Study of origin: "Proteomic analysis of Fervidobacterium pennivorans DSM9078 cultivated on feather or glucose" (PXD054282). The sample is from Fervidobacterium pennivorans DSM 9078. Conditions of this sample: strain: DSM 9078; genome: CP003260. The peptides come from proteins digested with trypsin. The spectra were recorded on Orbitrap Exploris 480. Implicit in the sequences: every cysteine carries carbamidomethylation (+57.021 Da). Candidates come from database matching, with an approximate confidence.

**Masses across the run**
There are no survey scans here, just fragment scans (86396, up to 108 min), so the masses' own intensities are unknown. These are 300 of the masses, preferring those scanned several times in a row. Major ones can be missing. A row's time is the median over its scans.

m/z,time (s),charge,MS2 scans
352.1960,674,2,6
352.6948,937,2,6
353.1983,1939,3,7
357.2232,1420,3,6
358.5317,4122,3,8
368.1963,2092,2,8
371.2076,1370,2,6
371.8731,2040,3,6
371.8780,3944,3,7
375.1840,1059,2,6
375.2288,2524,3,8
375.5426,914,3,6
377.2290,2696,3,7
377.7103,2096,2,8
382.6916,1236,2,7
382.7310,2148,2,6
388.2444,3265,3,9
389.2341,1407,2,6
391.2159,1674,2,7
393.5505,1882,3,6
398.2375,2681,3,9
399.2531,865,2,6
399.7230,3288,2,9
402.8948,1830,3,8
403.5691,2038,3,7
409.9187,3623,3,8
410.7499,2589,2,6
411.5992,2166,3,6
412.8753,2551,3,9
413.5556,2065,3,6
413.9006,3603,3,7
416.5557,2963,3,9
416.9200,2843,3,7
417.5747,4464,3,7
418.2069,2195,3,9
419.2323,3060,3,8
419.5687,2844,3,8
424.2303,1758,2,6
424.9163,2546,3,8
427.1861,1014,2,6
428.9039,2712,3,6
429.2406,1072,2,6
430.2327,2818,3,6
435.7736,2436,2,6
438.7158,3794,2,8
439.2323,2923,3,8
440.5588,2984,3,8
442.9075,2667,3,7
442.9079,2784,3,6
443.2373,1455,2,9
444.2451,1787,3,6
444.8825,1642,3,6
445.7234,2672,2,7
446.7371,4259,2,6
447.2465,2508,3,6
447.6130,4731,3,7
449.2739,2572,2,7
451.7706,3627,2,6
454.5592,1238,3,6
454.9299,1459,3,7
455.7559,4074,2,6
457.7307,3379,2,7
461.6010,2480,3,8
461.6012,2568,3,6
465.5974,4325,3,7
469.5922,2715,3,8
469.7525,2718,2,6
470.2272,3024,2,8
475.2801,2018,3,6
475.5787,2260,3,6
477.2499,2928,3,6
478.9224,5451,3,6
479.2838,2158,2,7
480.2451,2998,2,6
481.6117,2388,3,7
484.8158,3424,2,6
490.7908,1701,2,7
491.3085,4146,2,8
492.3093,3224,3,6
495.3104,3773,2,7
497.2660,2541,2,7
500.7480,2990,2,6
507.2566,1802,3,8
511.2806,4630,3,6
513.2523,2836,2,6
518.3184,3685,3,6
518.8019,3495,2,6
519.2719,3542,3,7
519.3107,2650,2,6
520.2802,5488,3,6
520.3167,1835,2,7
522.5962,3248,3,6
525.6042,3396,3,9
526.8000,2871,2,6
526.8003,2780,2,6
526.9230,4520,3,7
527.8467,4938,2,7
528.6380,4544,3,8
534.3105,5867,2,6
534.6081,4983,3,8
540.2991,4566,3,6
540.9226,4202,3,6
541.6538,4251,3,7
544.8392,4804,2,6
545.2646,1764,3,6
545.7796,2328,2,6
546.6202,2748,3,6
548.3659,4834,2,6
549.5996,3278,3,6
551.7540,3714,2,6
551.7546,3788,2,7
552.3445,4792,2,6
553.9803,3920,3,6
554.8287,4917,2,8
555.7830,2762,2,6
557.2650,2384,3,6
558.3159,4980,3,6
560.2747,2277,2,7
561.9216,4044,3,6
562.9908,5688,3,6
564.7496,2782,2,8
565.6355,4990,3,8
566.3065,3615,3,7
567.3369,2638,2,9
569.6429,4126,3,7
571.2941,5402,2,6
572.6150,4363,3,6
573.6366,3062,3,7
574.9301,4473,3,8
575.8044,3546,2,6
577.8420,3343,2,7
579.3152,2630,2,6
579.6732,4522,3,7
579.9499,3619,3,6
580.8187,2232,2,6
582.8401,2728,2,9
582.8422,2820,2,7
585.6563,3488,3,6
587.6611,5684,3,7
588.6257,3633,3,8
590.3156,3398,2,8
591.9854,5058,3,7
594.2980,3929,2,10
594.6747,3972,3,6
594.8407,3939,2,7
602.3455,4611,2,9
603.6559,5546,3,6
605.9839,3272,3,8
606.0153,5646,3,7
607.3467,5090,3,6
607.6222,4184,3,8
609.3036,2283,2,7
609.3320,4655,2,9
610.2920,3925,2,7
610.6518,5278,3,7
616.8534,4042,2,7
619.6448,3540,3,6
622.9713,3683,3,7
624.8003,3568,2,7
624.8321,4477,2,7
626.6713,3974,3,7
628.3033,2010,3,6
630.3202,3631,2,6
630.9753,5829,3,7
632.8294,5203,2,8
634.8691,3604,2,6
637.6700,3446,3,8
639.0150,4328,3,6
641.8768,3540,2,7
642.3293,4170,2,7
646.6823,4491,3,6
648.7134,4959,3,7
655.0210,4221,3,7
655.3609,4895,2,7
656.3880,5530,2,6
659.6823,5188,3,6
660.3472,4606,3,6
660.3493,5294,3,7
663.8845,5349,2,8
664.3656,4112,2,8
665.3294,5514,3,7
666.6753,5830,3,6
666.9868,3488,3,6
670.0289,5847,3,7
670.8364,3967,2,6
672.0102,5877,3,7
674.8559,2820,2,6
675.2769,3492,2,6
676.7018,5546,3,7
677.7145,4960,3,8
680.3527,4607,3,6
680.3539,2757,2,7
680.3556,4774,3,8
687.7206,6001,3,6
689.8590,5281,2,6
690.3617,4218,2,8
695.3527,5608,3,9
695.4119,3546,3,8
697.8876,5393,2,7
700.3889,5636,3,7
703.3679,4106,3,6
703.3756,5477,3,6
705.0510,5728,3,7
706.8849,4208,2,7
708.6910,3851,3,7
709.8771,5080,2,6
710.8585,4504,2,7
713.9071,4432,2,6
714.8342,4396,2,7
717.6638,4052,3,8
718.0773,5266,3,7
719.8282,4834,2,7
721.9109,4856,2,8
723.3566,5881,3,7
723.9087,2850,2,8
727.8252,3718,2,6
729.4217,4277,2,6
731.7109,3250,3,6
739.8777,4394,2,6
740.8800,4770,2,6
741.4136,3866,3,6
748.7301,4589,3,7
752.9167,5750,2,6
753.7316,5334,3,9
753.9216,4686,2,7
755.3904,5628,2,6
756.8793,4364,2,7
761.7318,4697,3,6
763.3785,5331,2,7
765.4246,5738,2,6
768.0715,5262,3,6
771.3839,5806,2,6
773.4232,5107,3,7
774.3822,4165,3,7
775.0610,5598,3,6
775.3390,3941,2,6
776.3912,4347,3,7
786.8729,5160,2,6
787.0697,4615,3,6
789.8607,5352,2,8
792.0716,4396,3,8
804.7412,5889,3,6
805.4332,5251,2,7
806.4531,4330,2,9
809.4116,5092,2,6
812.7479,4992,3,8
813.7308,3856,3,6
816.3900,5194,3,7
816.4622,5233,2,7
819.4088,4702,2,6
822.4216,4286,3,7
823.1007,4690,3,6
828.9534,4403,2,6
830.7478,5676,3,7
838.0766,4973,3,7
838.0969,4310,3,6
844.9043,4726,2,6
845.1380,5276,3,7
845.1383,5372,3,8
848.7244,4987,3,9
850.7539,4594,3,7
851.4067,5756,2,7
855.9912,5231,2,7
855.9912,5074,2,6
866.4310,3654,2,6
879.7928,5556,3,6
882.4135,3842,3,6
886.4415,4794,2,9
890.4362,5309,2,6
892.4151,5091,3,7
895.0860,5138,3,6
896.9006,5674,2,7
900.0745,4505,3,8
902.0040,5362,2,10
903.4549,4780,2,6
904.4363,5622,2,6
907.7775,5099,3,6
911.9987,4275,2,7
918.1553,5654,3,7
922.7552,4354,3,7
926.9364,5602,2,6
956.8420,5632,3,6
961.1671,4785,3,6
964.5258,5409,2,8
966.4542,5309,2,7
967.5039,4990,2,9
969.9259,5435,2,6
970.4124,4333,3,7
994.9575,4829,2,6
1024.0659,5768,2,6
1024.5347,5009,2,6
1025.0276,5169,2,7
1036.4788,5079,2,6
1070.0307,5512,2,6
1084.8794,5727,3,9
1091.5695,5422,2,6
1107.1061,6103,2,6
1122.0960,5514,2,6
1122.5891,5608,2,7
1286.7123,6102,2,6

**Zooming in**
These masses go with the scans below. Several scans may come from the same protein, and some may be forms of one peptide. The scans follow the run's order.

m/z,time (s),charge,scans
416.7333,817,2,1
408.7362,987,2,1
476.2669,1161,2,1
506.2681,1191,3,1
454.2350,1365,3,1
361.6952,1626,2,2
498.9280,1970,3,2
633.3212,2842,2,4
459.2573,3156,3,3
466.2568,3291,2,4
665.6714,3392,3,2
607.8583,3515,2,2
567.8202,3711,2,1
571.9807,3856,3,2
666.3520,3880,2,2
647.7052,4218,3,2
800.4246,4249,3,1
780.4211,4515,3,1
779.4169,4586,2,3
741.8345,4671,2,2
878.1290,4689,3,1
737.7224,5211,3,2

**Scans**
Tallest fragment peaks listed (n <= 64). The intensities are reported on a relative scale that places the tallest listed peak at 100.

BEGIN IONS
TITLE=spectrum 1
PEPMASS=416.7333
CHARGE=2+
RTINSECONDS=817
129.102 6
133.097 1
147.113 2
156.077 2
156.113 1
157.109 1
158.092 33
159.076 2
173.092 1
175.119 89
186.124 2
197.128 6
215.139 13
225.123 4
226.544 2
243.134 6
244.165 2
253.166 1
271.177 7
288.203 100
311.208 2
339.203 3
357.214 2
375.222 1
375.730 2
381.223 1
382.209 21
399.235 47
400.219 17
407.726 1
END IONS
Fragment assignments:
mz,ion
147.113,y1
244.165,y2
129.102,y1-H2O
173.092,a2
407.726,precursor-H2O 2+
Potential peptides:
1. EALM[+15.9949]KPK (probable, 85%)
2. another sequence or form (outside chance, 15%)
Protein: Ribosome biogenesis GTPase YqeH (Ferpe_1604, H9UDS0)

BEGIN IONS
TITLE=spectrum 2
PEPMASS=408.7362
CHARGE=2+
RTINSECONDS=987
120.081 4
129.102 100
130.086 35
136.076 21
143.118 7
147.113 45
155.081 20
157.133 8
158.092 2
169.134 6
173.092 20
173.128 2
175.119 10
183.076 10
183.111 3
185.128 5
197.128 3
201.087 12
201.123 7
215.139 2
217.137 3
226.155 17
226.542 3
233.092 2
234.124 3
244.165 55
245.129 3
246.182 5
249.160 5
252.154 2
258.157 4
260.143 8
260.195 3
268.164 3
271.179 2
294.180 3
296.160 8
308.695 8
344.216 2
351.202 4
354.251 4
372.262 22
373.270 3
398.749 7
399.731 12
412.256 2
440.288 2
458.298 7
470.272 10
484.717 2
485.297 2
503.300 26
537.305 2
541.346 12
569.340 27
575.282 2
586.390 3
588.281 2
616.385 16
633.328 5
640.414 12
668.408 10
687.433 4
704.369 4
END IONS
Fragment assignments:
mz,ion
147.113,y1
244.165,y2
372.262,y3
503.300,y4
252.154,y4 2+
616.385,y5
308.695,y5 2+
344.216,y6 2+
201.087,b2
129.102,y1-H2O
130.086,y1-NH3
226.155,y2-H2O
354.251,y3-H2O
183.076,b2-H2O
296.160,b3-H2O
173.092,a2
399.731,precursor-H2O 2+
157.133,int AL-CO
185.128,int AL
260.143,int MK
Potential peptides:
1. EALMKPK (secure, 99%)
Protein: Ribosome biogenesis GTPase YqeH (Ferpe_1604, H9UDS0)

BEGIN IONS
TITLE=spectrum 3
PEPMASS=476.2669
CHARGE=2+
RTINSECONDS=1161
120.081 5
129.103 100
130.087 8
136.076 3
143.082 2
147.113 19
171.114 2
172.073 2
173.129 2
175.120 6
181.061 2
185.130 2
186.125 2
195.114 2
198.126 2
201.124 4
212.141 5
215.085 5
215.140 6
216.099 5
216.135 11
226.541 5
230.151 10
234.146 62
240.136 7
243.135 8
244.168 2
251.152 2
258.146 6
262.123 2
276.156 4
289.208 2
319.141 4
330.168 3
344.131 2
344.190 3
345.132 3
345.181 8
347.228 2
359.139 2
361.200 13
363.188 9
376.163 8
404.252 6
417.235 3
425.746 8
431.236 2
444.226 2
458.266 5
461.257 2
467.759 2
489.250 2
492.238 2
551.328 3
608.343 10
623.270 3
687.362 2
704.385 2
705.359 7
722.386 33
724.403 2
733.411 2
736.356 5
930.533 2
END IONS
Fragment assignments:
mz,ion
147.113,y1
234.146,y2
347.228,y3
404.252,y4
608.343,y6
722.386,y7
425.746,y8 2+
230.151,b2
344.190,b3
129.103,y1-H2O
130.087,y1-NH3
216.135,y2-H2O
705.359,y7-NH3
417.235,y8-NH3 2+
212.141,b2-H2O
467.759,precursor-NH3 2+
171.114,int GI
172.073,int NG
173.129,int IS-CO
201.124,int IS
240.136,int GIS-H2O
258.146,int GIS
319.141,int NGF
376.163,int NGFG
120.081,F immonium
Potential peptides:
1. TKNGFGISK (secure, 99%)
Protein: Ribosome biogenesis GTPase YqeH (Ferpe_1604, H9UDS0)

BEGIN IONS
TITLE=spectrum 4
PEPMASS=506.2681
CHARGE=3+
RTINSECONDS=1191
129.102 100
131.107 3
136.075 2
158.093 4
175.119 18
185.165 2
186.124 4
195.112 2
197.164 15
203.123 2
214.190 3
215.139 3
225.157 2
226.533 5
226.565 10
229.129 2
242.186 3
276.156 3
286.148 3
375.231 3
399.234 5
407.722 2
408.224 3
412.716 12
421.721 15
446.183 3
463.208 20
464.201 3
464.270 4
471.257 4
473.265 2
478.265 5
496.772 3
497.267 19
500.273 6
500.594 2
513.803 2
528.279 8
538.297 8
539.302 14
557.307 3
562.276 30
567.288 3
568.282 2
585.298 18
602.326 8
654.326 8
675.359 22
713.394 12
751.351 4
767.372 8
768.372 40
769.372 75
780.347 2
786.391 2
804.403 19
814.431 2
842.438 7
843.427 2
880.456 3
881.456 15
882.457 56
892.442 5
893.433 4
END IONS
Fragment assignments:
mz,ion
175.119,y1
463.208,y3
562.276,y4
675.359,y5
804.403,y6
399.234,b3
528.279,b4
585.298,b5
713.394,b6
842.438,b7
421.721,b7 2+
478.265,b8 2+
158.093,y1-NH3
286.148,y2-NH3
446.183,y3-NH3
786.391,y6-H2O
567.288,b5-H2O
412.716,b7-H2O 2+
557.307,a5
500.594,precursor-NH3 3+
Potential peptides:
1. RLEEGKEIVCQR (secure, 99%)
Protein: Ribosome biogenesis GTPase YqeH (Ferpe_1604, H9UDS0)

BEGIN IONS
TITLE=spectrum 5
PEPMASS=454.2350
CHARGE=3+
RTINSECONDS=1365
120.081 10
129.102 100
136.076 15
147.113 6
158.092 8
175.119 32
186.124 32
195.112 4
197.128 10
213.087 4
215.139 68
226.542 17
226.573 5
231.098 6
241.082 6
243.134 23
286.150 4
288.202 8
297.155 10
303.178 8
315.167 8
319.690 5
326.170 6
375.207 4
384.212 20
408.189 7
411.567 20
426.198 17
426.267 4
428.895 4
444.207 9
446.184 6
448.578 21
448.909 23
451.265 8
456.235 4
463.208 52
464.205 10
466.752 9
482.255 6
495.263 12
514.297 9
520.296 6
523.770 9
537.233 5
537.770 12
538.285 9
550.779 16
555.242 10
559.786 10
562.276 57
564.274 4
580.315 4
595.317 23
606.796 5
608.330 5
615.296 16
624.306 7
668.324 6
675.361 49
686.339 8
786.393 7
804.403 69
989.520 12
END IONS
Relative to scan 4, this peptide measures about 156.10 Da lighter. Recurring here: that scan's y1, y3, y4, y5 and y6. Moved by the same mass: scan 4's b3 to 243.134 (b2 here), b7 to 686.339 (b6 here).
Fragment assignments:
mz,ion
175.119,y1
303.178,y2
463.208,y3
562.276,y4
675.361,y5
804.403,y6
466.752,y7 2+
989.520,y8
495.263,y8 2+
559.786,y9 2+
624.306,y10 2+
243.134,b2
686.339,b6
158.092,y1-NH3
286.150,y2-NH3
446.184,y3-NH3
786.393,y6-H2O
550.779,y9-H2O 2+
615.296,y10-H2O 2+
668.324,b6-H2O
215.139,a2
186.124,int GK
297.155,int EGK-H2O
315.167,int EGK
444.207,int EEGK
Potential peptides:
1. LEEGKEIVCQR (secure, 99%)
Protein: Ribosome biogenesis GTPase YqeH (Ferpe_1604, H9UDS0)

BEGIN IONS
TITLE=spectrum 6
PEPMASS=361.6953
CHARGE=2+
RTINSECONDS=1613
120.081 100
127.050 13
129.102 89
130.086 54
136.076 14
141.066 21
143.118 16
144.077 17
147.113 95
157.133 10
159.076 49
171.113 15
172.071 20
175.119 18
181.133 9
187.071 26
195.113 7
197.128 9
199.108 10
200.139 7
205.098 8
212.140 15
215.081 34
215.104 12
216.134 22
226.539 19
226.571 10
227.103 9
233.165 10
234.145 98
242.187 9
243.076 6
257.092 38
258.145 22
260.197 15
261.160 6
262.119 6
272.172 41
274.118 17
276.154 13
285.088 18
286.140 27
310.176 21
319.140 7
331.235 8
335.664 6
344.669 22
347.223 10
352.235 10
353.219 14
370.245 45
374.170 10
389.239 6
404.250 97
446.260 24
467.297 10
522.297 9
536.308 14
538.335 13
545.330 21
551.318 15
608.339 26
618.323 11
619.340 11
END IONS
Against scan 3, this peptide measures about 229.14 Da lighter. The peaks in common include scan 3's y1, y2, y4 and y6.
Fragment assignments:
mz,ion
147.113,y1
234.145,y2
404.250,y4
551.318,y5
608.339,y6
172.071,b2
319.140,b3
129.102,y1-H2O
130.086,y1-NH3
216.134,y2-H2O
144.077,a2
258.145,int GIS
262.119,int GFG
120.081,F immonium
Potential peptides:
1. NGFGISK (secure, 99%)
Protein: Ribosome biogenesis GTPase YqeH (Ferpe_1604, H9UDS0)

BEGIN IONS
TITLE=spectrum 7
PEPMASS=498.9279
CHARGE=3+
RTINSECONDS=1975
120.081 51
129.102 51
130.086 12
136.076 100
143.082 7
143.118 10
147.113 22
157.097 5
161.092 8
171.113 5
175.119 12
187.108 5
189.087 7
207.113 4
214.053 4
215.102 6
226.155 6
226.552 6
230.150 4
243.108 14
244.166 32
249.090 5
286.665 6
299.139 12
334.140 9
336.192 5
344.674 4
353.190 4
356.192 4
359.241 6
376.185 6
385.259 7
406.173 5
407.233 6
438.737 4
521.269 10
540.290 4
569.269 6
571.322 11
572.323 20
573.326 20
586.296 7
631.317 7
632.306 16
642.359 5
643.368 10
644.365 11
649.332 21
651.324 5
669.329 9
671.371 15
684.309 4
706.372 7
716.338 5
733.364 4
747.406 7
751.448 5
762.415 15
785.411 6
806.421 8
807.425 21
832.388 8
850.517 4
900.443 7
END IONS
Fragment assignments:
mz,ion
147.113,y1
244.166,y2
407.233,y3
521.269,y4
649.332,y5
762.415,y6
230.150,b2
586.296,b5
733.364,b6
129.102,y1-H2O
130.086,y1-NH3
226.155,y2-H2O
632.306,y5-NH3
569.269,b5-NH3
716.338,b6-NH3
243.108,int NQ
356.192,int LQN
406.173,int QNY
120.081,F immonium
136.076,Y immonium
Potential peptides:
1. TKNQNFLQNYPK (secure, 99%)
Protein: Ribosome biogenesis GTPase YqeH (Ferpe_1604, H9UDS0)

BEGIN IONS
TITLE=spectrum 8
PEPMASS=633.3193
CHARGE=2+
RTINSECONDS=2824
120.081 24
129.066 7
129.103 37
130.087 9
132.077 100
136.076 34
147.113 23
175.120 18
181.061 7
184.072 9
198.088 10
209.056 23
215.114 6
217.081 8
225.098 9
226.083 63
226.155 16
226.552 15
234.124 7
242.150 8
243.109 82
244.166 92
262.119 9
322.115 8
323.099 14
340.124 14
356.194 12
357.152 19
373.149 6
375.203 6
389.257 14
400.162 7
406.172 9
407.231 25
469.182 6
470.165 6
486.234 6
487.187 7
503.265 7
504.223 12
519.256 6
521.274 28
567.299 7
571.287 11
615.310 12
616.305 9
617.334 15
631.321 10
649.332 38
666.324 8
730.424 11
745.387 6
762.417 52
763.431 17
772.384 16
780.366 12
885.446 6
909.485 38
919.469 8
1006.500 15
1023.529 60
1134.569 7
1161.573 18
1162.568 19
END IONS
Compared with scan 7, the neutral mass is about 229.14 Da lighter. Recurring here: scan 7's y1, y2, y3, y4, y5 and y6. Moved by the same mass: that scan's b5 to 357.152 (b3 here), b6 to 504.223 (b4 here).
Fragment assignments:
mz,ion
147.113,y1
244.166,y2
407.231,y3
521.274,y4
649.332,y5
762.417,y6
909.485,y7
1023.529,y8
243.109,b2
357.152,b3
504.223,b4
129.103,y1-H2O
130.087,y1-NH3
226.155,y2-H2O
503.265,y4-H2O
745.387,y6-NH3
1006.500,y8-NH3
1134.569,y9-NH3
225.098,b2-H2O
226.083,b2-NH3
340.124,b3-NH3
215.114,a2
234.124,int NF-CO
242.150,int LQ
262.119,int NF
356.194,int LQN
375.203,int NFL
406.172,int QNY
519.256,int LQNY
120.081,F immonium
136.076,Y immonium
Potential peptides:
1. NQNFLQNYPK (secure, 99%)
Protein: Ribosome biogenesis GTPase YqeH (Ferpe_1604, H9UDS0)

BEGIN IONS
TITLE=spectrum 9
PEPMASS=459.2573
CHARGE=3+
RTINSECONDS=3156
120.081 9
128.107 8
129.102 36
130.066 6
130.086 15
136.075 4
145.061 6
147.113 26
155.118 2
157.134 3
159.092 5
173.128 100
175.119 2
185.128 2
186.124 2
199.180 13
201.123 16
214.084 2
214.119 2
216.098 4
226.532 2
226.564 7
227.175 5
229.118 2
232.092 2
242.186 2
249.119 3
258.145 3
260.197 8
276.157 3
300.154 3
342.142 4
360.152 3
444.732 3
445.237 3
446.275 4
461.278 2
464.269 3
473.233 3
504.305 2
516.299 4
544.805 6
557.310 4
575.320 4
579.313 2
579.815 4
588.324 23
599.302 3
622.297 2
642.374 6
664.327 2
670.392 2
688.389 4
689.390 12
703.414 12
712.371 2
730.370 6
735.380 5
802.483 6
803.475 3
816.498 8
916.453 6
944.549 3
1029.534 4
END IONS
Fragment assignments:
mz,ion
147.113,y1
260.197,y2
446.275,y3
575.320,y4
703.414,y5
816.498,y6
944.549,y7
516.299,y8 2+
544.805,y9 2+
588.324,y10 2+
201.123,b2
129.102,y1-H2O
130.086,y1-NH3
242.186,y2-H2O
557.310,y4-H2O
464.269,y7-NH3 2+
579.313,y10-H2O 2+
579.815,y10-NH3 2+
173.128,a2
145.061,int SG
214.084,int SGS-H2O
216.098,int SQ
232.092,int SGS
258.145,int KE
360.152,int SGSQ
159.092,W immonium
Potential peptides:
1. TVSGSQLKEWLK (secure, 99%)
Protein: Ribosome biogenesis GTPase YqeH (Ferpe_1604, H9UDS0)

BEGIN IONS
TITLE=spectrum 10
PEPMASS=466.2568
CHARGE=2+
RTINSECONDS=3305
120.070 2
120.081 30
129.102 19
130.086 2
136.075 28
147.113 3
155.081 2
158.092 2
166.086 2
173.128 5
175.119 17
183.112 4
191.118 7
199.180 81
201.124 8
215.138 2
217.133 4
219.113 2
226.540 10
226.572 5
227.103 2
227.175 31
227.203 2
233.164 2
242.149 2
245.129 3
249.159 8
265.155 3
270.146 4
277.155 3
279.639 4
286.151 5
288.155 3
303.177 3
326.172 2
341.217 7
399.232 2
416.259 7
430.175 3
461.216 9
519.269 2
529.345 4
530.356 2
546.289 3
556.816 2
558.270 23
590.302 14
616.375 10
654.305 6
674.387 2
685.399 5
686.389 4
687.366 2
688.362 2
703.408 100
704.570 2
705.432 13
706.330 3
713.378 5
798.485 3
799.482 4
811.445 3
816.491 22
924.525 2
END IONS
Fragment assignments:
mz,ion
147.113,y1
461.216,y4
558.270,y5
279.639,y5 2+
227.175,b2
129.102,y1-H2O
130.086,y1-NH3
199.180,a2
120.081,F immonium
Potential peptides:
1. LLFPPCGK (probable, 95%)
Protein: Ribosome biogenesis GTPase YqeH (Ferpe_1604, H9UDS0)
Likely co-fragmented peptide: ILSSLLQR (2+, m/z 465.29): y1 175.119, y2 303.177, y3 416.259, y4 529.345, y5 616.375, y6 703.408, y7 816.491

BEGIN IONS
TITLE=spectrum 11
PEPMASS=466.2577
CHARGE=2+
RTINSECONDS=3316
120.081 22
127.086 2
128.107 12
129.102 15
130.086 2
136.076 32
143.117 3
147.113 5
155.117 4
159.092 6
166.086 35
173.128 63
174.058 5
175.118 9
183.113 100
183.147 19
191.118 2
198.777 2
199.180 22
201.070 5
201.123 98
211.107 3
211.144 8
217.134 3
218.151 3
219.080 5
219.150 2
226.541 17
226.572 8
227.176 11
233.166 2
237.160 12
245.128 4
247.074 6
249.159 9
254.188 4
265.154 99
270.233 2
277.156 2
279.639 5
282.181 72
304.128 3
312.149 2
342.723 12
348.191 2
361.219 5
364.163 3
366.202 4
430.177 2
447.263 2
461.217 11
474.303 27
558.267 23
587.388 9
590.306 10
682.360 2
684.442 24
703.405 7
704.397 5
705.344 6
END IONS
The same precursor as scan 10 and at about the same time. The peaks in common include scan 10's b2, y1, y4, y5 and y5 2+.
Fragment assignments:
mz,ion
147.113,y1
364.163,y3
461.217,y4
558.267,y5
279.639,y5 2+
705.344,y6
227.176,b2
129.102,y1-H2O
130.086,y1-NH3
199.180,a2
120.081,F immonium
Potential peptides:
1. LLFPPCGK (probable, 90%)
Protein: Ribosome biogenesis GTPase YqeH (Ferpe_1604, H9UDS0)
Likely co-fragmented peptide: MDPILSVR (2+, m/z 465.76): y1 175.118, b2 247.074, y3 361.219, y4 474.303, y5 587.388, y6 684.442

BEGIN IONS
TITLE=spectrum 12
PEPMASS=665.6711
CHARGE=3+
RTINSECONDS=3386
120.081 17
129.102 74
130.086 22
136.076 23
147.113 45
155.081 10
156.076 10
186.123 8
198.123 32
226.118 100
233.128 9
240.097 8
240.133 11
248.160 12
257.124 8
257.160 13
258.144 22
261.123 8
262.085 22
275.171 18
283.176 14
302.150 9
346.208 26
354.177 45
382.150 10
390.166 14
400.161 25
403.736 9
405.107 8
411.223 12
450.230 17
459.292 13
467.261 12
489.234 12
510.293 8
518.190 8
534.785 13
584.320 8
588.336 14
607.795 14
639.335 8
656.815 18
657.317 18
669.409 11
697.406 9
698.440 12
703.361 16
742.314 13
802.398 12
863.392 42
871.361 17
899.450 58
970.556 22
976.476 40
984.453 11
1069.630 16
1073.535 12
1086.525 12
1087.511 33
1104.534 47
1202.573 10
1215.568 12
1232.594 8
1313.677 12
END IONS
Fragment assignments:
mz,ion
147.113,y1
248.160,y2
411.223,y3
510.293,y4
639.335,y5
802.398,y6
899.450,y7
450.230,y7 2+
1313.677,y11
400.161,b3
129.102,y1-H2O
130.086,y1-NH3
382.150,b3-H2O
283.176,int PGK
302.150,int PGF
390.166,int PYE
489.234,int PYEV
584.320,int PGKPGF
120.081,F immonium
136.076,Y immonium
Potential peptides:
1. FDHPGKPGFIPYEVYTK (secure, 99%)
Protein: Ribosome biogenesis GTPase YqeH (Ferpe_1604, H9UDS0)

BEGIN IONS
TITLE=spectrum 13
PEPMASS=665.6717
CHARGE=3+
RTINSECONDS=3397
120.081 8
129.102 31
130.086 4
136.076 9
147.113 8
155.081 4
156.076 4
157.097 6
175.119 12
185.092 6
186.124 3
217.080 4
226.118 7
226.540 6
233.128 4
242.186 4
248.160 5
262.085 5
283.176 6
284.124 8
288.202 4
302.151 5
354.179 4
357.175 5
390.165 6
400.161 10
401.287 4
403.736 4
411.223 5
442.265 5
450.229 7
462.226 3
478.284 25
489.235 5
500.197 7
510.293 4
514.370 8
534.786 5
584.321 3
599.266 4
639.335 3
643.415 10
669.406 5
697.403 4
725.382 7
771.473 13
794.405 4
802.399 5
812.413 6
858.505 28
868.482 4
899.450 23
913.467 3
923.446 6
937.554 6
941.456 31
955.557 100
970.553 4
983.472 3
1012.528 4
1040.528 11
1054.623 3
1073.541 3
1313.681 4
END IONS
Same precursor as scan 12 and at about the same time. The peaks in common include that scan's y2, y3, y4, y5, y6, y7, y7 2+ and y11.
Fragment assignments:
mz,ion
147.113,y1
248.160,y2
411.223,y3
510.293,y4
639.335,y5
802.399,y6
899.450,y7
450.229,y7 2+
1012.528,y8
1313.681,y11
400.161,b3
983.472,b9
129.102,y1-H2O
130.086,y1-NH3
120.081,F immonium
136.076,Y immonium
Potential peptides:
1. FDHPGKPGFIPYEVYTK (secure, 99%)
Protein: Ribosome biogenesis GTPase YqeH (Ferpe_1604, H9UDS0)

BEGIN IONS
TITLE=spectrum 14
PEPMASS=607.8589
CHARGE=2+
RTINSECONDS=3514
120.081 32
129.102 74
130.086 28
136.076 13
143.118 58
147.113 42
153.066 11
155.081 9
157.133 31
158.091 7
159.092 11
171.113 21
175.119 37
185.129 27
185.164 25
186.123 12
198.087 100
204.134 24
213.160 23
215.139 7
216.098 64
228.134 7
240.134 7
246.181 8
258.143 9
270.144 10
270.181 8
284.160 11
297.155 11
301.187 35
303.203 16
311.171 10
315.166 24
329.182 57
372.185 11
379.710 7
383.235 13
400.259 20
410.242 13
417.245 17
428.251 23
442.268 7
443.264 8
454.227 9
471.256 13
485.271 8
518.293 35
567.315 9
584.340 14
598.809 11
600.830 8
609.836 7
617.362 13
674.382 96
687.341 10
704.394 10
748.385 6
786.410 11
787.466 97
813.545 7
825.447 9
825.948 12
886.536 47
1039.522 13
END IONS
Fragment assignments:
mz,ion
147.113,y1
204.134,y2
303.203,y3
417.245,y4
518.293,y5
617.362,y6
674.382,y7
787.466,y8
886.536,y9
216.098,b3
329.182,b4
428.251,b5
129.102,y1-H2O
130.086,y1-NH3
186.123,y2-H2O
198.087,b3-H2O
311.171,b4-H2O
410.242,b5-H2O
301.187,a4
143.118,int LG-CO
157.133,int AL-CO
171.113,int LG
185.129,int AL
185.164,int LV-CO
213.160,int LV
240.134,int GVT-H2O
258.143,int GVT
270.181,int VLG
297.155,int VTN-H2O
315.166,int VTN
372.185,int GVTN
Potential peptides:
1. GSALVLGVTNVGK (secure, 99%)
Protein: Ribosome biogenesis GTPase YqeH (Ferpe_1604, H9UDS0)

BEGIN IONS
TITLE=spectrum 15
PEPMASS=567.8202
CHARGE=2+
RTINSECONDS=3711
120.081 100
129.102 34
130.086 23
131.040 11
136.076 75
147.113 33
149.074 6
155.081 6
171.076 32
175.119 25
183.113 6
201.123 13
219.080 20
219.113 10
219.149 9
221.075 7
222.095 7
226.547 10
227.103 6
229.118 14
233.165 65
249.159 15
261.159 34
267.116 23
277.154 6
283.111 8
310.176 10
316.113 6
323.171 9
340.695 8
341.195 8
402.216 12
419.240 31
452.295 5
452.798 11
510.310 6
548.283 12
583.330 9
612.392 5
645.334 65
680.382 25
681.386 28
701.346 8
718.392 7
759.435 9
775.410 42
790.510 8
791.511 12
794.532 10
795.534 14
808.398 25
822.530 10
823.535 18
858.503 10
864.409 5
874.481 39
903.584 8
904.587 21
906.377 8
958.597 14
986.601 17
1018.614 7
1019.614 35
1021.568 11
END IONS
Fragment assignments:
mz,ion
147.113,y1
548.283,y4
718.392,y6
775.410,y7
874.481,y8
261.159,b2
129.102,y1-H2O
130.086,y1-NH3
233.165,a2
120.081,F immonium
Potential peptides:
1. IFVGGLCQIK (uncertain, 50%)
2. IFVGGLCQLK (uncertain, 50%)
Mass alone cannot separate the I and L versions.
Protein: Ribosome biogenesis GTPase YqeH (Ferpe_1604, H9UDS0)

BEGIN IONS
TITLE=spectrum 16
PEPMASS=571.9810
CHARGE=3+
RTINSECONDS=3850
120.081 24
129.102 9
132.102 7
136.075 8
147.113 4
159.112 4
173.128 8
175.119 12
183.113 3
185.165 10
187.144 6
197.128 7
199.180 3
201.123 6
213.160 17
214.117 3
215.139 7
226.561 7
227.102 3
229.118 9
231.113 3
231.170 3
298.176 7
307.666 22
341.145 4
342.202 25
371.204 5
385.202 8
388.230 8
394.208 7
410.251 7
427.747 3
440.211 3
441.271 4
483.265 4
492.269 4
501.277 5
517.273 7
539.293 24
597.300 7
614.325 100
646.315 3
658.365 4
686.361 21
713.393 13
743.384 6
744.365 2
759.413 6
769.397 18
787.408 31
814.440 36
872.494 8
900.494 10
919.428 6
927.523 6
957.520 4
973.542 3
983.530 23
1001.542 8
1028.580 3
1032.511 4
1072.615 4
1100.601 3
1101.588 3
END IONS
Fragment assignments:
mz,ion
175.119,y1
388.230,y3
517.273,y4
614.325,y5
307.666,y5 2+
713.393,y6
814.440,y7
927.523,y8
1028.580,y9
410.251,b4
539.293,b5
686.361,b6
787.408,b7
394.208,b7 2+
900.494,b8
1001.542,b9
501.277,b9 2+
1100.601,b10
371.204,y3-NH3
597.300,y5-NH3
769.397,b7-H2O
385.202,b7-H2O 2+
983.530,b9-H2O
492.269,b9-H2O 2+
658.365,a6
759.413,a7
872.494,a8
973.542,a9
1072.615,a10
173.128,int TV-CO
183.113,int TV-H2O
187.144,int TI-CO
197.128,int PV
201.123,int TV
214.117,int NV
215.139,int TI
227.102,int PE
229.118,int VE
298.176,int TVP
341.145,int PEN
440.211,int VPEN
120.081,F immonium
Potential peptides:
1. RGPVEFTITVPENVR (secure, 99%)
Protein: Ribosome biogenesis GTPase YqeH (Ferpe_1604, H9UDS0)

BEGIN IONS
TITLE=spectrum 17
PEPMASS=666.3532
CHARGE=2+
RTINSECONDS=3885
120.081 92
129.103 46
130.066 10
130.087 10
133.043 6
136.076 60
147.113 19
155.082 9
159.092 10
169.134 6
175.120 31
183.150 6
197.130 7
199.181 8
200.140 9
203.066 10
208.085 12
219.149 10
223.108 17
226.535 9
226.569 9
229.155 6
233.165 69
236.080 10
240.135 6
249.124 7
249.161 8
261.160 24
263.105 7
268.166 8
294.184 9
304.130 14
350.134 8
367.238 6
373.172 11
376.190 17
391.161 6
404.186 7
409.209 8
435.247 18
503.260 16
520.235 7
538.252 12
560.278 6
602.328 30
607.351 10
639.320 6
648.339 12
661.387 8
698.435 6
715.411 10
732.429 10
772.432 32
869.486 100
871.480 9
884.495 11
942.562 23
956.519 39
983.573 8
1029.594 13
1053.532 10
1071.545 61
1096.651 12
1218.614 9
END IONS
Fragment assignments:
mz,ion
175.120,y1
404.186,y3
503.260,y4
602.328,y5
715.411,y6
772.432,y7
869.486,y8
435.247,y8 2+
956.519,y9
1071.545,y10
1218.614,y11
261.160,b2
376.190,b3
560.278,b5
1053.532,y10-H2O
233.165,a2
155.082,int PG
203.066,int DS
263.105,int FD
268.166,int PGI
350.134,int FDS
367.238,int PGIV
120.081,F immonium
Potential peptides:
1. LFDSPGIVVNDR (secure, 99%)
Protein: Ribosome biogenesis GTPase YqeH (Ferpe_1604, H9UDS0)

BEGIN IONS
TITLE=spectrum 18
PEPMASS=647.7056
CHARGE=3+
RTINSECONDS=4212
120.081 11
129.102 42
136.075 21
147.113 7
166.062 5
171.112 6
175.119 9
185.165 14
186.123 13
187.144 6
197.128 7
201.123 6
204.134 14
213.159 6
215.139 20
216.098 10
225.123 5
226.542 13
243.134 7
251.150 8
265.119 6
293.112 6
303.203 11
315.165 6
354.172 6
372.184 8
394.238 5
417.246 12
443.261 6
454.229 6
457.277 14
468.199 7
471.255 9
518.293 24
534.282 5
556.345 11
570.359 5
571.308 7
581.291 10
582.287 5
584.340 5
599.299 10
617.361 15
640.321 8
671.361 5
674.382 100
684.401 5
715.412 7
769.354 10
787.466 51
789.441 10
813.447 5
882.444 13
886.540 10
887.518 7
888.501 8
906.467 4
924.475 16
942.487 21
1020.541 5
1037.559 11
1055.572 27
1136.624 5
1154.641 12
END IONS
Compared with scan 14, this peptide measures about 726.39 Da heavier. Shared peaks include scan 14's y2, y3, y4, y5, y6, y7, y8 and y9. Moved by the same mass: that scan's b3 to 942.487 (b9 here), b4 to 1055.572 (b10 here), b5 to 1154.641 (b11 here).
Fragment assignments:
mz,ion
147.113,y1
204.134,y2
303.203,y3
417.246,y4
518.293,y5
617.361,y6
674.382,y7
787.466,y8
394.238,y8 2+
886.540,y9
243.134,b2
599.299,b5
942.487,b9
1055.572,b10
1154.641,b11
129.102,y1-H2O
186.123,y2-H2O
225.123,b2-H2O
581.291,b5-H2O
924.475,b9-H2O
1037.559,b10-H2O
1136.624,b11-H2O
215.139,a2
571.308,a5
171.112,int LG
185.165,int LV-CO
201.123,int VT
213.159,int LV
216.098,int TN
315.165,int VTN
372.184,int GVTN
Potential peptides:
1. ELENLKGSALVLGVTNVGK (secure, 99%)
Protein: Ribosome biogenesis GTPase YqeH (Ferpe_1604, H9UDS0)

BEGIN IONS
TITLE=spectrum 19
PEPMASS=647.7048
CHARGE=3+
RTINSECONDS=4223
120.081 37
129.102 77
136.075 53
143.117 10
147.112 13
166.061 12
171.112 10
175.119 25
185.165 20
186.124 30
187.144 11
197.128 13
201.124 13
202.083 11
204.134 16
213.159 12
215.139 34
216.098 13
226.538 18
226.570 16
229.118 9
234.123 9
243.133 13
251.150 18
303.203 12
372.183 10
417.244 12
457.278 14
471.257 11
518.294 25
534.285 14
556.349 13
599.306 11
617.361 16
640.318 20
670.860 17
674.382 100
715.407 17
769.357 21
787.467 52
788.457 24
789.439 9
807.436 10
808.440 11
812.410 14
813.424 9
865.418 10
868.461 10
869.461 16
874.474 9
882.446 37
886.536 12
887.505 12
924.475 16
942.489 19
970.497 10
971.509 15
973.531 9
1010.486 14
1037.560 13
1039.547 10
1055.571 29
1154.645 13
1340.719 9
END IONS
The same precursor as scan 18 and at about the same time. Recurring here: that scan's y2, y3, y4, y5, y6, y7, y8 and y9.
Fragment assignments:
mz,ion
147.112,y1
204.134,y2
303.203,y3
417.244,y4
518.294,y5
617.361,y6
674.382,y7
787.467,y8
886.536,y9
243.133,b2
599.306,b5
942.489,b9
1055.571,b10
1154.645,b11
129.102,y1-H2O
186.124,y2-H2O
924.475,b9-H2O
1037.560,b10-H2O
215.139,a2
216.098,int GSA
Potential peptides:
1. ELENLKGSALVLGVTNVGK (secure, 99%)
Protein: Ribosome biogenesis GTPase YqeH (Ferpe_1604, H9UDS0)

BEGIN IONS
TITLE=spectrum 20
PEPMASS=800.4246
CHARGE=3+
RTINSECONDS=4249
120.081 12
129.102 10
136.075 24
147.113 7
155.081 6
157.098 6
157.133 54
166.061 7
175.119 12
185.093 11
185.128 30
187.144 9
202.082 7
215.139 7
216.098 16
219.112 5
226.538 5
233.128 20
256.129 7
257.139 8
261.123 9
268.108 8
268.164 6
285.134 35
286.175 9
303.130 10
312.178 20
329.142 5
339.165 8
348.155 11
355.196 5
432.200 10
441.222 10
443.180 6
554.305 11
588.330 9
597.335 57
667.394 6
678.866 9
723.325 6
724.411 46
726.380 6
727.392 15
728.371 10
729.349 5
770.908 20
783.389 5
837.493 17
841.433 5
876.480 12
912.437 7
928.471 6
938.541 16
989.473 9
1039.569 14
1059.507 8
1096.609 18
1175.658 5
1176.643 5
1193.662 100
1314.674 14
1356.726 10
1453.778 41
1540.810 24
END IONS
Fragment assignments:
mz,ion
175.119,y1
312.178,y2
441.222,y3
554.305,y4
667.394,y5
724.411,y6
837.493,y7
938.541,y8
1096.609,y10
1193.662,y11
597.335,y11 2+
1356.726,y12
678.866,y12 2+
1453.778,y13
727.392,y13 2+
1540.810,y14
770.908,y14 2+
185.128,b2
286.175,b3
1175.658,y11-H2O
1176.643,y11-NH3
588.330,y11-H2O 2+
268.164,b3-H2O
841.433,b9-H2O
928.471,b10-H2O
157.133,a2
155.081,int PG
157.098,int SP-CO
185.093,int SP
187.144,int IT-CO
202.082,int NS
215.139,int IT
216.098,int TN
233.128,int PY-CO
256.129,int PGT
261.123,int PY
303.130,int TNS
348.155,int SPY
136.075,Y immonium
Potential peptides:
1. AITNSSATISPYPGTTIGLIEHR (secure, 99%)
Protein: Ribosome biogenesis GTPase YqeH (Ferpe_1604, H9UDS0)
Likely co-fragmented peptide: FHFQYPEYNLIK (2+, m/z 799.90): y1 147.113, b2 285.134, b3 432.200, b5 723.325, y7 876.480, y10 1314.674

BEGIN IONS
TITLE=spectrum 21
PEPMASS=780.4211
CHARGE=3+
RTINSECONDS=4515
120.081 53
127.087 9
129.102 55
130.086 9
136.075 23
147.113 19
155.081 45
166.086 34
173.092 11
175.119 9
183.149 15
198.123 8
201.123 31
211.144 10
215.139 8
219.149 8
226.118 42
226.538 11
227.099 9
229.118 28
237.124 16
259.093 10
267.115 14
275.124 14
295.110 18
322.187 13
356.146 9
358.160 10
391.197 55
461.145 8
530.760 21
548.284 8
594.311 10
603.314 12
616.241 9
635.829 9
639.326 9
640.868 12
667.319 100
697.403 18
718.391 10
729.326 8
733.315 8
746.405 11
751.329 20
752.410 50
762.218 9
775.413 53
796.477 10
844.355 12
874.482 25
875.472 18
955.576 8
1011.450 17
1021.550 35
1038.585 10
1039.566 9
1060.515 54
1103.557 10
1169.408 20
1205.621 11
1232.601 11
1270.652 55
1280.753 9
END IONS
Fragment assignments:
mz,ion
147.113,y1
548.284,y4
718.391,y6
775.413,y7
874.482,y8
1021.550,y9
1205.621,b10
603.314,b10 2+
129.102,y1-H2O
130.086,y1-NH3
594.311,b10-H2O 2+
120.081,F immonium
Potential peptides:
1. KTFKPFPEETIFVGGLCQIK (uncertain, 45%)
2. KTFKPFPEETIFVGGLCQLK (uncertain, 45%)
Mass alone cannot separate the I and L versions.
Protein: Ribosome biogenesis GTPase YqeH (Ferpe_1604, H9UDS0)
Likely co-fragmented peptide: HHPFTMPYVEDLENGVELSK (3+, m/z 781.38): b2 275.124, y7 746.405, b6 751.329, b8 1011.450, y10 1103.557, y11 1232.601

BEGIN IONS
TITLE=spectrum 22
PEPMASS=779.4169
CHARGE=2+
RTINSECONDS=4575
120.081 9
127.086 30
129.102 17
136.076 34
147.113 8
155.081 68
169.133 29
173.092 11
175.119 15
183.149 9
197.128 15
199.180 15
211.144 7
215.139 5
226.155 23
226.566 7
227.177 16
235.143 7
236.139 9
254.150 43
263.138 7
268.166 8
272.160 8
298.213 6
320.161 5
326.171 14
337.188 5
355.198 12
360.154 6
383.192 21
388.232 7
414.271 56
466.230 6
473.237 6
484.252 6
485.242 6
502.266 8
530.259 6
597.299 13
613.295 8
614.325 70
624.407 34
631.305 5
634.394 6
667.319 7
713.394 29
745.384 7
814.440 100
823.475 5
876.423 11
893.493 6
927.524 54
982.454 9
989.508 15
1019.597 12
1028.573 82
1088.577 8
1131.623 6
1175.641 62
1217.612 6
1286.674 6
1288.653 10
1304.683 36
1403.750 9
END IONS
Compared with scan 16, this peptide measures about 156.10 Da lighter. Shared peaks include scan 16's y1, y3, y5, y6, y7, y8 and y9. Shifted by that mass: that scan's b4 to 254.150 (b3 here), b5 to 383.192 (b4 here), b6 to 530.259 (b5 here), b7 to 631.305 (b6 here).
Fragment assignments:
mz,ion
175.119,y1
388.232,y3
614.325,y5
713.394,y6
814.440,y7
927.524,y8
1028.573,y9
1175.641,y10
1304.683,y11
1403.750,y12
155.081,b2
254.150,b3
383.192,b4
530.259,b5
631.305,b6
597.299,y5-NH3
1286.674,y11-H2O
236.139,b3-H2O
613.295,b6-H2O
127.086,a2
226.155,a3
355.198,a4
502.266,a5
169.133,int PV-CO
197.128,int PV
215.139,int TI
326.171,int PVE
473.237,int PVEF
120.081,F immonium
Potential peptides:
1. GPVEFTITVPENVR (secure, 99%)
Protein: Ribosome biogenesis GTPase YqeH (Ferpe_1604, H9UDS0)
Likely co-fragmented peptide: TAVAEVLMVNDEIR (2+, m/z 780.41): b2 173.092, b3 272.160, y6 745.384, y7 876.423, y8 989.508, y9 1088.577, y10 1217.612, y11 1288.653

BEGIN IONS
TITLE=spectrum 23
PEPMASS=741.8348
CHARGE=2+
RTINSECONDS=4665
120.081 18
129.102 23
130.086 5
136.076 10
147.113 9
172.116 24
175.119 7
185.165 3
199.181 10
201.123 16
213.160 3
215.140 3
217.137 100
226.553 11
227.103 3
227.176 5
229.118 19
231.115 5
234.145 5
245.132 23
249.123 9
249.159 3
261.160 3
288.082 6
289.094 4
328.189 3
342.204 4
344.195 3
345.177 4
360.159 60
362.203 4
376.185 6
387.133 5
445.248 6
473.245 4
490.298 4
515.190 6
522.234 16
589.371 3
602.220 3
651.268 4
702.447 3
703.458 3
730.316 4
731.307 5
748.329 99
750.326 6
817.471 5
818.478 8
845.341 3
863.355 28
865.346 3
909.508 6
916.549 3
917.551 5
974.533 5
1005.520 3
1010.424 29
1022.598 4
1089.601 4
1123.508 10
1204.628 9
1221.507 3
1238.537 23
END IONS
Fragment assignments:
mz,ion
147.113,y1
234.145,y2
362.203,y3
522.234,y4
748.329,y6
863.355,y7
1010.424,y8
1123.508,y9
1238.537,y10
245.132,b2
360.159,b3
473.245,b4
129.102,y1-H2O
130.086,y1-NH3
344.195,y3-H2O
345.177,y3-NH3
730.316,y6-H2O
731.307,y6-NH3
845.341,y7-H2O
1221.507,y10-NH3
217.137,a2
445.248,a4
201.123,int ID-CO
227.103,int PE
229.118,int ID
261.160,int LF
289.094,int CQ
342.204,int IDL
376.185,int DLF
387.133,int PEC
515.190,int PECQ
602.220,int PECQS
120.081,F immonium
Potential peptides:
1. MIDLFDPECQSK (secure, 99%)
Protein: Ribosome biogenesis GTPase YqeH (Ferpe_1604, H9UDS0)

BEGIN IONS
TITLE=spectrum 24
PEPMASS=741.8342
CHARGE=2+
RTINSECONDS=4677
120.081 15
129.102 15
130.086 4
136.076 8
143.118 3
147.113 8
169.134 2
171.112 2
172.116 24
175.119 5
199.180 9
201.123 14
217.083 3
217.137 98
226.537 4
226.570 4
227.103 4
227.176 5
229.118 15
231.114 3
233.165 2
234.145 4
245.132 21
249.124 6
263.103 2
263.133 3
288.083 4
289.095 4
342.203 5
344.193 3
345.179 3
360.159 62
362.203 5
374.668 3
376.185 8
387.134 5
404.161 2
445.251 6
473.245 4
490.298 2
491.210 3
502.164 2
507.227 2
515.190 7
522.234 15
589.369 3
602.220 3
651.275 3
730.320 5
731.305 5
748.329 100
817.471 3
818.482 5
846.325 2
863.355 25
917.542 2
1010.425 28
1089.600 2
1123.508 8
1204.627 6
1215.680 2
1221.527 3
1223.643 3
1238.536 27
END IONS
The same precursor as scan 23 and at about the same time. Shared peaks include scan 23's y2, y3, y4, y6, y7, y8, y9 and y10.
Fragment assignments:
mz,ion
147.113,y1
234.145,y2
362.203,y3
522.234,y4
651.275,y5
748.329,y6
374.668,y6 2+
863.355,y7
1010.425,y8
1123.508,y9
1238.536,y10
245.132,b2
360.159,b3
473.245,b4
129.102,y1-H2O
130.086,y1-NH3
344.193,y3-H2O
345.179,y3-NH3
730.320,y6-H2O
731.305,y6-NH3
846.325,y7-NH3
217.137,a2
445.251,a4
201.123,int ID-CO
227.103,int PE
229.118,int ID
263.103,int FD
289.095,int CQ
342.203,int IDL
376.185,int DLF
387.134,int PEC
491.210,int DLFD
515.190,int PECQ
602.220,int PECQS
120.081,F immonium
Potential peptides:
1. MIDLFDPECQSK (secure, 99%)
Protein: Ribosome biogenesis GTPase YqeH (Ferpe_1604, H9UDS0)

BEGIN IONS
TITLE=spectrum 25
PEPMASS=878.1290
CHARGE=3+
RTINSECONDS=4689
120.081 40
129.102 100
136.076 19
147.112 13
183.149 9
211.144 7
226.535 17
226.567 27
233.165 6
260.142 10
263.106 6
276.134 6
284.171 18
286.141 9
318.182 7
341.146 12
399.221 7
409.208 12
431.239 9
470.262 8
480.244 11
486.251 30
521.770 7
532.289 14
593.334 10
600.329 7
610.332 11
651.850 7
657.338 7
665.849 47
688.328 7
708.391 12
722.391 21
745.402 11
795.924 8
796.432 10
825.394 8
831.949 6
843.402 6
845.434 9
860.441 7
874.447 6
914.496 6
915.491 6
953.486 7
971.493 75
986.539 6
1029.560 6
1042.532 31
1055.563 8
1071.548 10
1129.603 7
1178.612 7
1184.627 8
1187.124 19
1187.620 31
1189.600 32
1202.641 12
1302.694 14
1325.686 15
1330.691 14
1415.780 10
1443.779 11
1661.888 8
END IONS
Fragment assignments:
mz,ion
147.112,y1
284.171,y2
431.239,y3
532.289,y4
745.402,y6
874.447,y7
971.493,y8
486.251,y8 2+
1042.532,y9
521.770,y9 2+
1189.600,y10
1302.694,y11
651.850,y11 2+
1129.603,y19 2+
1187.124,y20 2+
260.142,b2
845.434,b7
1055.563,b9
1202.641,b10
1330.691,b11
665.849,b11 2+
1443.779,b12
722.391,b12 2+
795.924,b13 2+
1661.888,b14
129.102,y1-H2O
953.486,y8-H2O
1178.612,y20-NH3 2+
1184.627,b10-H2O
657.338,b11-NH3 2+
1415.780,a12
183.149,int PI-CO
211.144,int PI
276.134,int FQ
341.146,int PEN
688.328,int PENVTF
120.081,F immonium
796.432,b13 2+ 13C
1187.620,y20 2+ 13C
Potential peptides:
1. MKDSNLRPIFQIFAPENVTFHK (secure, 99%)
Protein: Ribosome biogenesis GTPase YqeH (Ferpe_1604, H9UDS0)

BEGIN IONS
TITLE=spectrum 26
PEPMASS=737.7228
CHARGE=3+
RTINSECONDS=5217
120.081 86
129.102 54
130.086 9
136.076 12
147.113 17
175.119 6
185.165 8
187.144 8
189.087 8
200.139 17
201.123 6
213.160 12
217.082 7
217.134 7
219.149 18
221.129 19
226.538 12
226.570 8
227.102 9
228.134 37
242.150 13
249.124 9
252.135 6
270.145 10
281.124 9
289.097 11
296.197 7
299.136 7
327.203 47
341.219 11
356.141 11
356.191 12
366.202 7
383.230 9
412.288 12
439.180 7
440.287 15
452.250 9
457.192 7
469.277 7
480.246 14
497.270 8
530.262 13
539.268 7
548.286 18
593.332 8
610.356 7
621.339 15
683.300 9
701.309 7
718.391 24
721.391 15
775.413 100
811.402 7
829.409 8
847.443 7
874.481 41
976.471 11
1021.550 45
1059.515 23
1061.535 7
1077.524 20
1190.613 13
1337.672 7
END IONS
Fragment assignments:
mz,ion
147.113,y1
548.286,y4
775.413,y7
874.481,y8
1021.550,y9
249.124,b2
621.339,b5
718.391,b6
976.471,b8
1077.524,b9
539.268,b9 2+
1190.613,b10
1337.672,b11
129.102,y1-H2O
130.086,y1-NH3
1059.515,b9-H2O
530.262,b9-H2O 2+
221.129,a2
227.102,int PE
228.134,int GGL
242.150,int QI
289.097,int CQ
327.203,int VGGL
457.192,int PEET
701.309,int PFPEET
120.081,F immonium
Potential peptides:
1. TFKPFPEETIFVGGLCQIK (uncertain, 50%)
2. TFKPFPEETIFVGGLCQLK (uncertain, 50%)
Mass alone cannot separate the I and L versions.
Protein: Ribosome biogenesis GTPase YqeH (Ferpe_1604, H9UDS0)

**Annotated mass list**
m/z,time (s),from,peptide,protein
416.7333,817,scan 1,EALM[+15.9949]KPK,Ribosome biogenesis GTPase YqeH (H9UDS0)
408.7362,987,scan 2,EALMKPK,Ribosome biogenesis GTPase YqeH (H9UDS0)
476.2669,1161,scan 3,TKNGFGISK,Ribosome biogenesis GTPase YqeH (H9UDS0)
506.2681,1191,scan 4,RLEEGKEIVCQR,Ribosome biogenesis GTPase YqeH (H9UDS0)
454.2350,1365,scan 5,LEEGKEIVCQR,Ribosome biogenesis GTPase YqeH (H9UDS0)
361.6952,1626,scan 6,NGFGISK,Ribosome biogenesis GTPase YqeH (H9UDS0)
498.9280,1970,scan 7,TKNQNFLQNYPK,Ribosome biogenesis GTPase YqeH (H9UDS0)
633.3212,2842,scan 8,NQNFLQNYPK,Ribosome biogenesis GTPase YqeH (H9UDS0)
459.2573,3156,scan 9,TVSGSQLKEWLK,Ribosome biogenesis GTPase YqeH (H9UDS0)
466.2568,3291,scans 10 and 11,LLFPPCGK,Ribosome biogenesis GTPase YqeH (H9UDS0)
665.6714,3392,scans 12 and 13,FDHPGKPGFIPYEVYTK,Ribosome biogenesis GTPase YqeH (H9UDS0)
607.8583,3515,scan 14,GSALVLGVTNVGK,Ribosome biogenesis GTPase YqeH (H9UDS0)
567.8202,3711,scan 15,IFVGGLCQIK (I or L uncertain),Ribosome biogenesis GTPase YqeH (H9UDS0)
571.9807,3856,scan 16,RGPVEFTITVPENVR,Ribosome biogenesis GTPase YqeH (H9UDS0)
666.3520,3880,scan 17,LFDSPGIVVNDR,Ribosome biogenesis GTPase YqeH (H9UDS0)
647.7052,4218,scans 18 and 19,ELENLKGSALVLGVTNVGK,Ribosome biogenesis GTPase YqeH (H9UDS0)
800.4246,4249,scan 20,AITNSSATISPYPGTTIGLIEHR,Ribosome biogenesis GTPase YqeH (H9UDS0)
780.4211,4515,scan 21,KTFKPFPEETIFVGGLCQIK (I or L uncertain),Ribosome biogenesis GTPase YqeH (H9UDS0)
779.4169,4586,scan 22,GPVEFTITVPENVR,Ribosome biogenesis GTPase YqeH (H9UDS0)
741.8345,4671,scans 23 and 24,MIDLFDPECQSK,Ribosome biogenesis GTPase YqeH (H9UDS0)
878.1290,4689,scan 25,MKDSNLRPIFQIFAPENVTFHK,Ribosome biogenesis GTPase YqeH (H9UDS0)
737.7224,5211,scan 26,TFKPFPEETIFVGGLCQIK (I or L uncertain),Ribosome biogenesis GTPase YqeH (H9UDS0)

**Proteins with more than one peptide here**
- Scans 1, 2, 3, 4, 5, 6, 7, 8, 9, 10, 11, 12, 13, 14, 15, 16, 17, 18, 19, 20, 21, 22, 23, 24, 25 and 26: 21 peptides of Ribosome biogenesis GTPase YqeH (Ferpe_1604, H9UDS0). These scans cover residues 13-41, 113-124, 139-147, 151-169, 175-197, 203-226, 236-255, 258-291, 296-303, 336-350 and 355-361 of its 370 residues.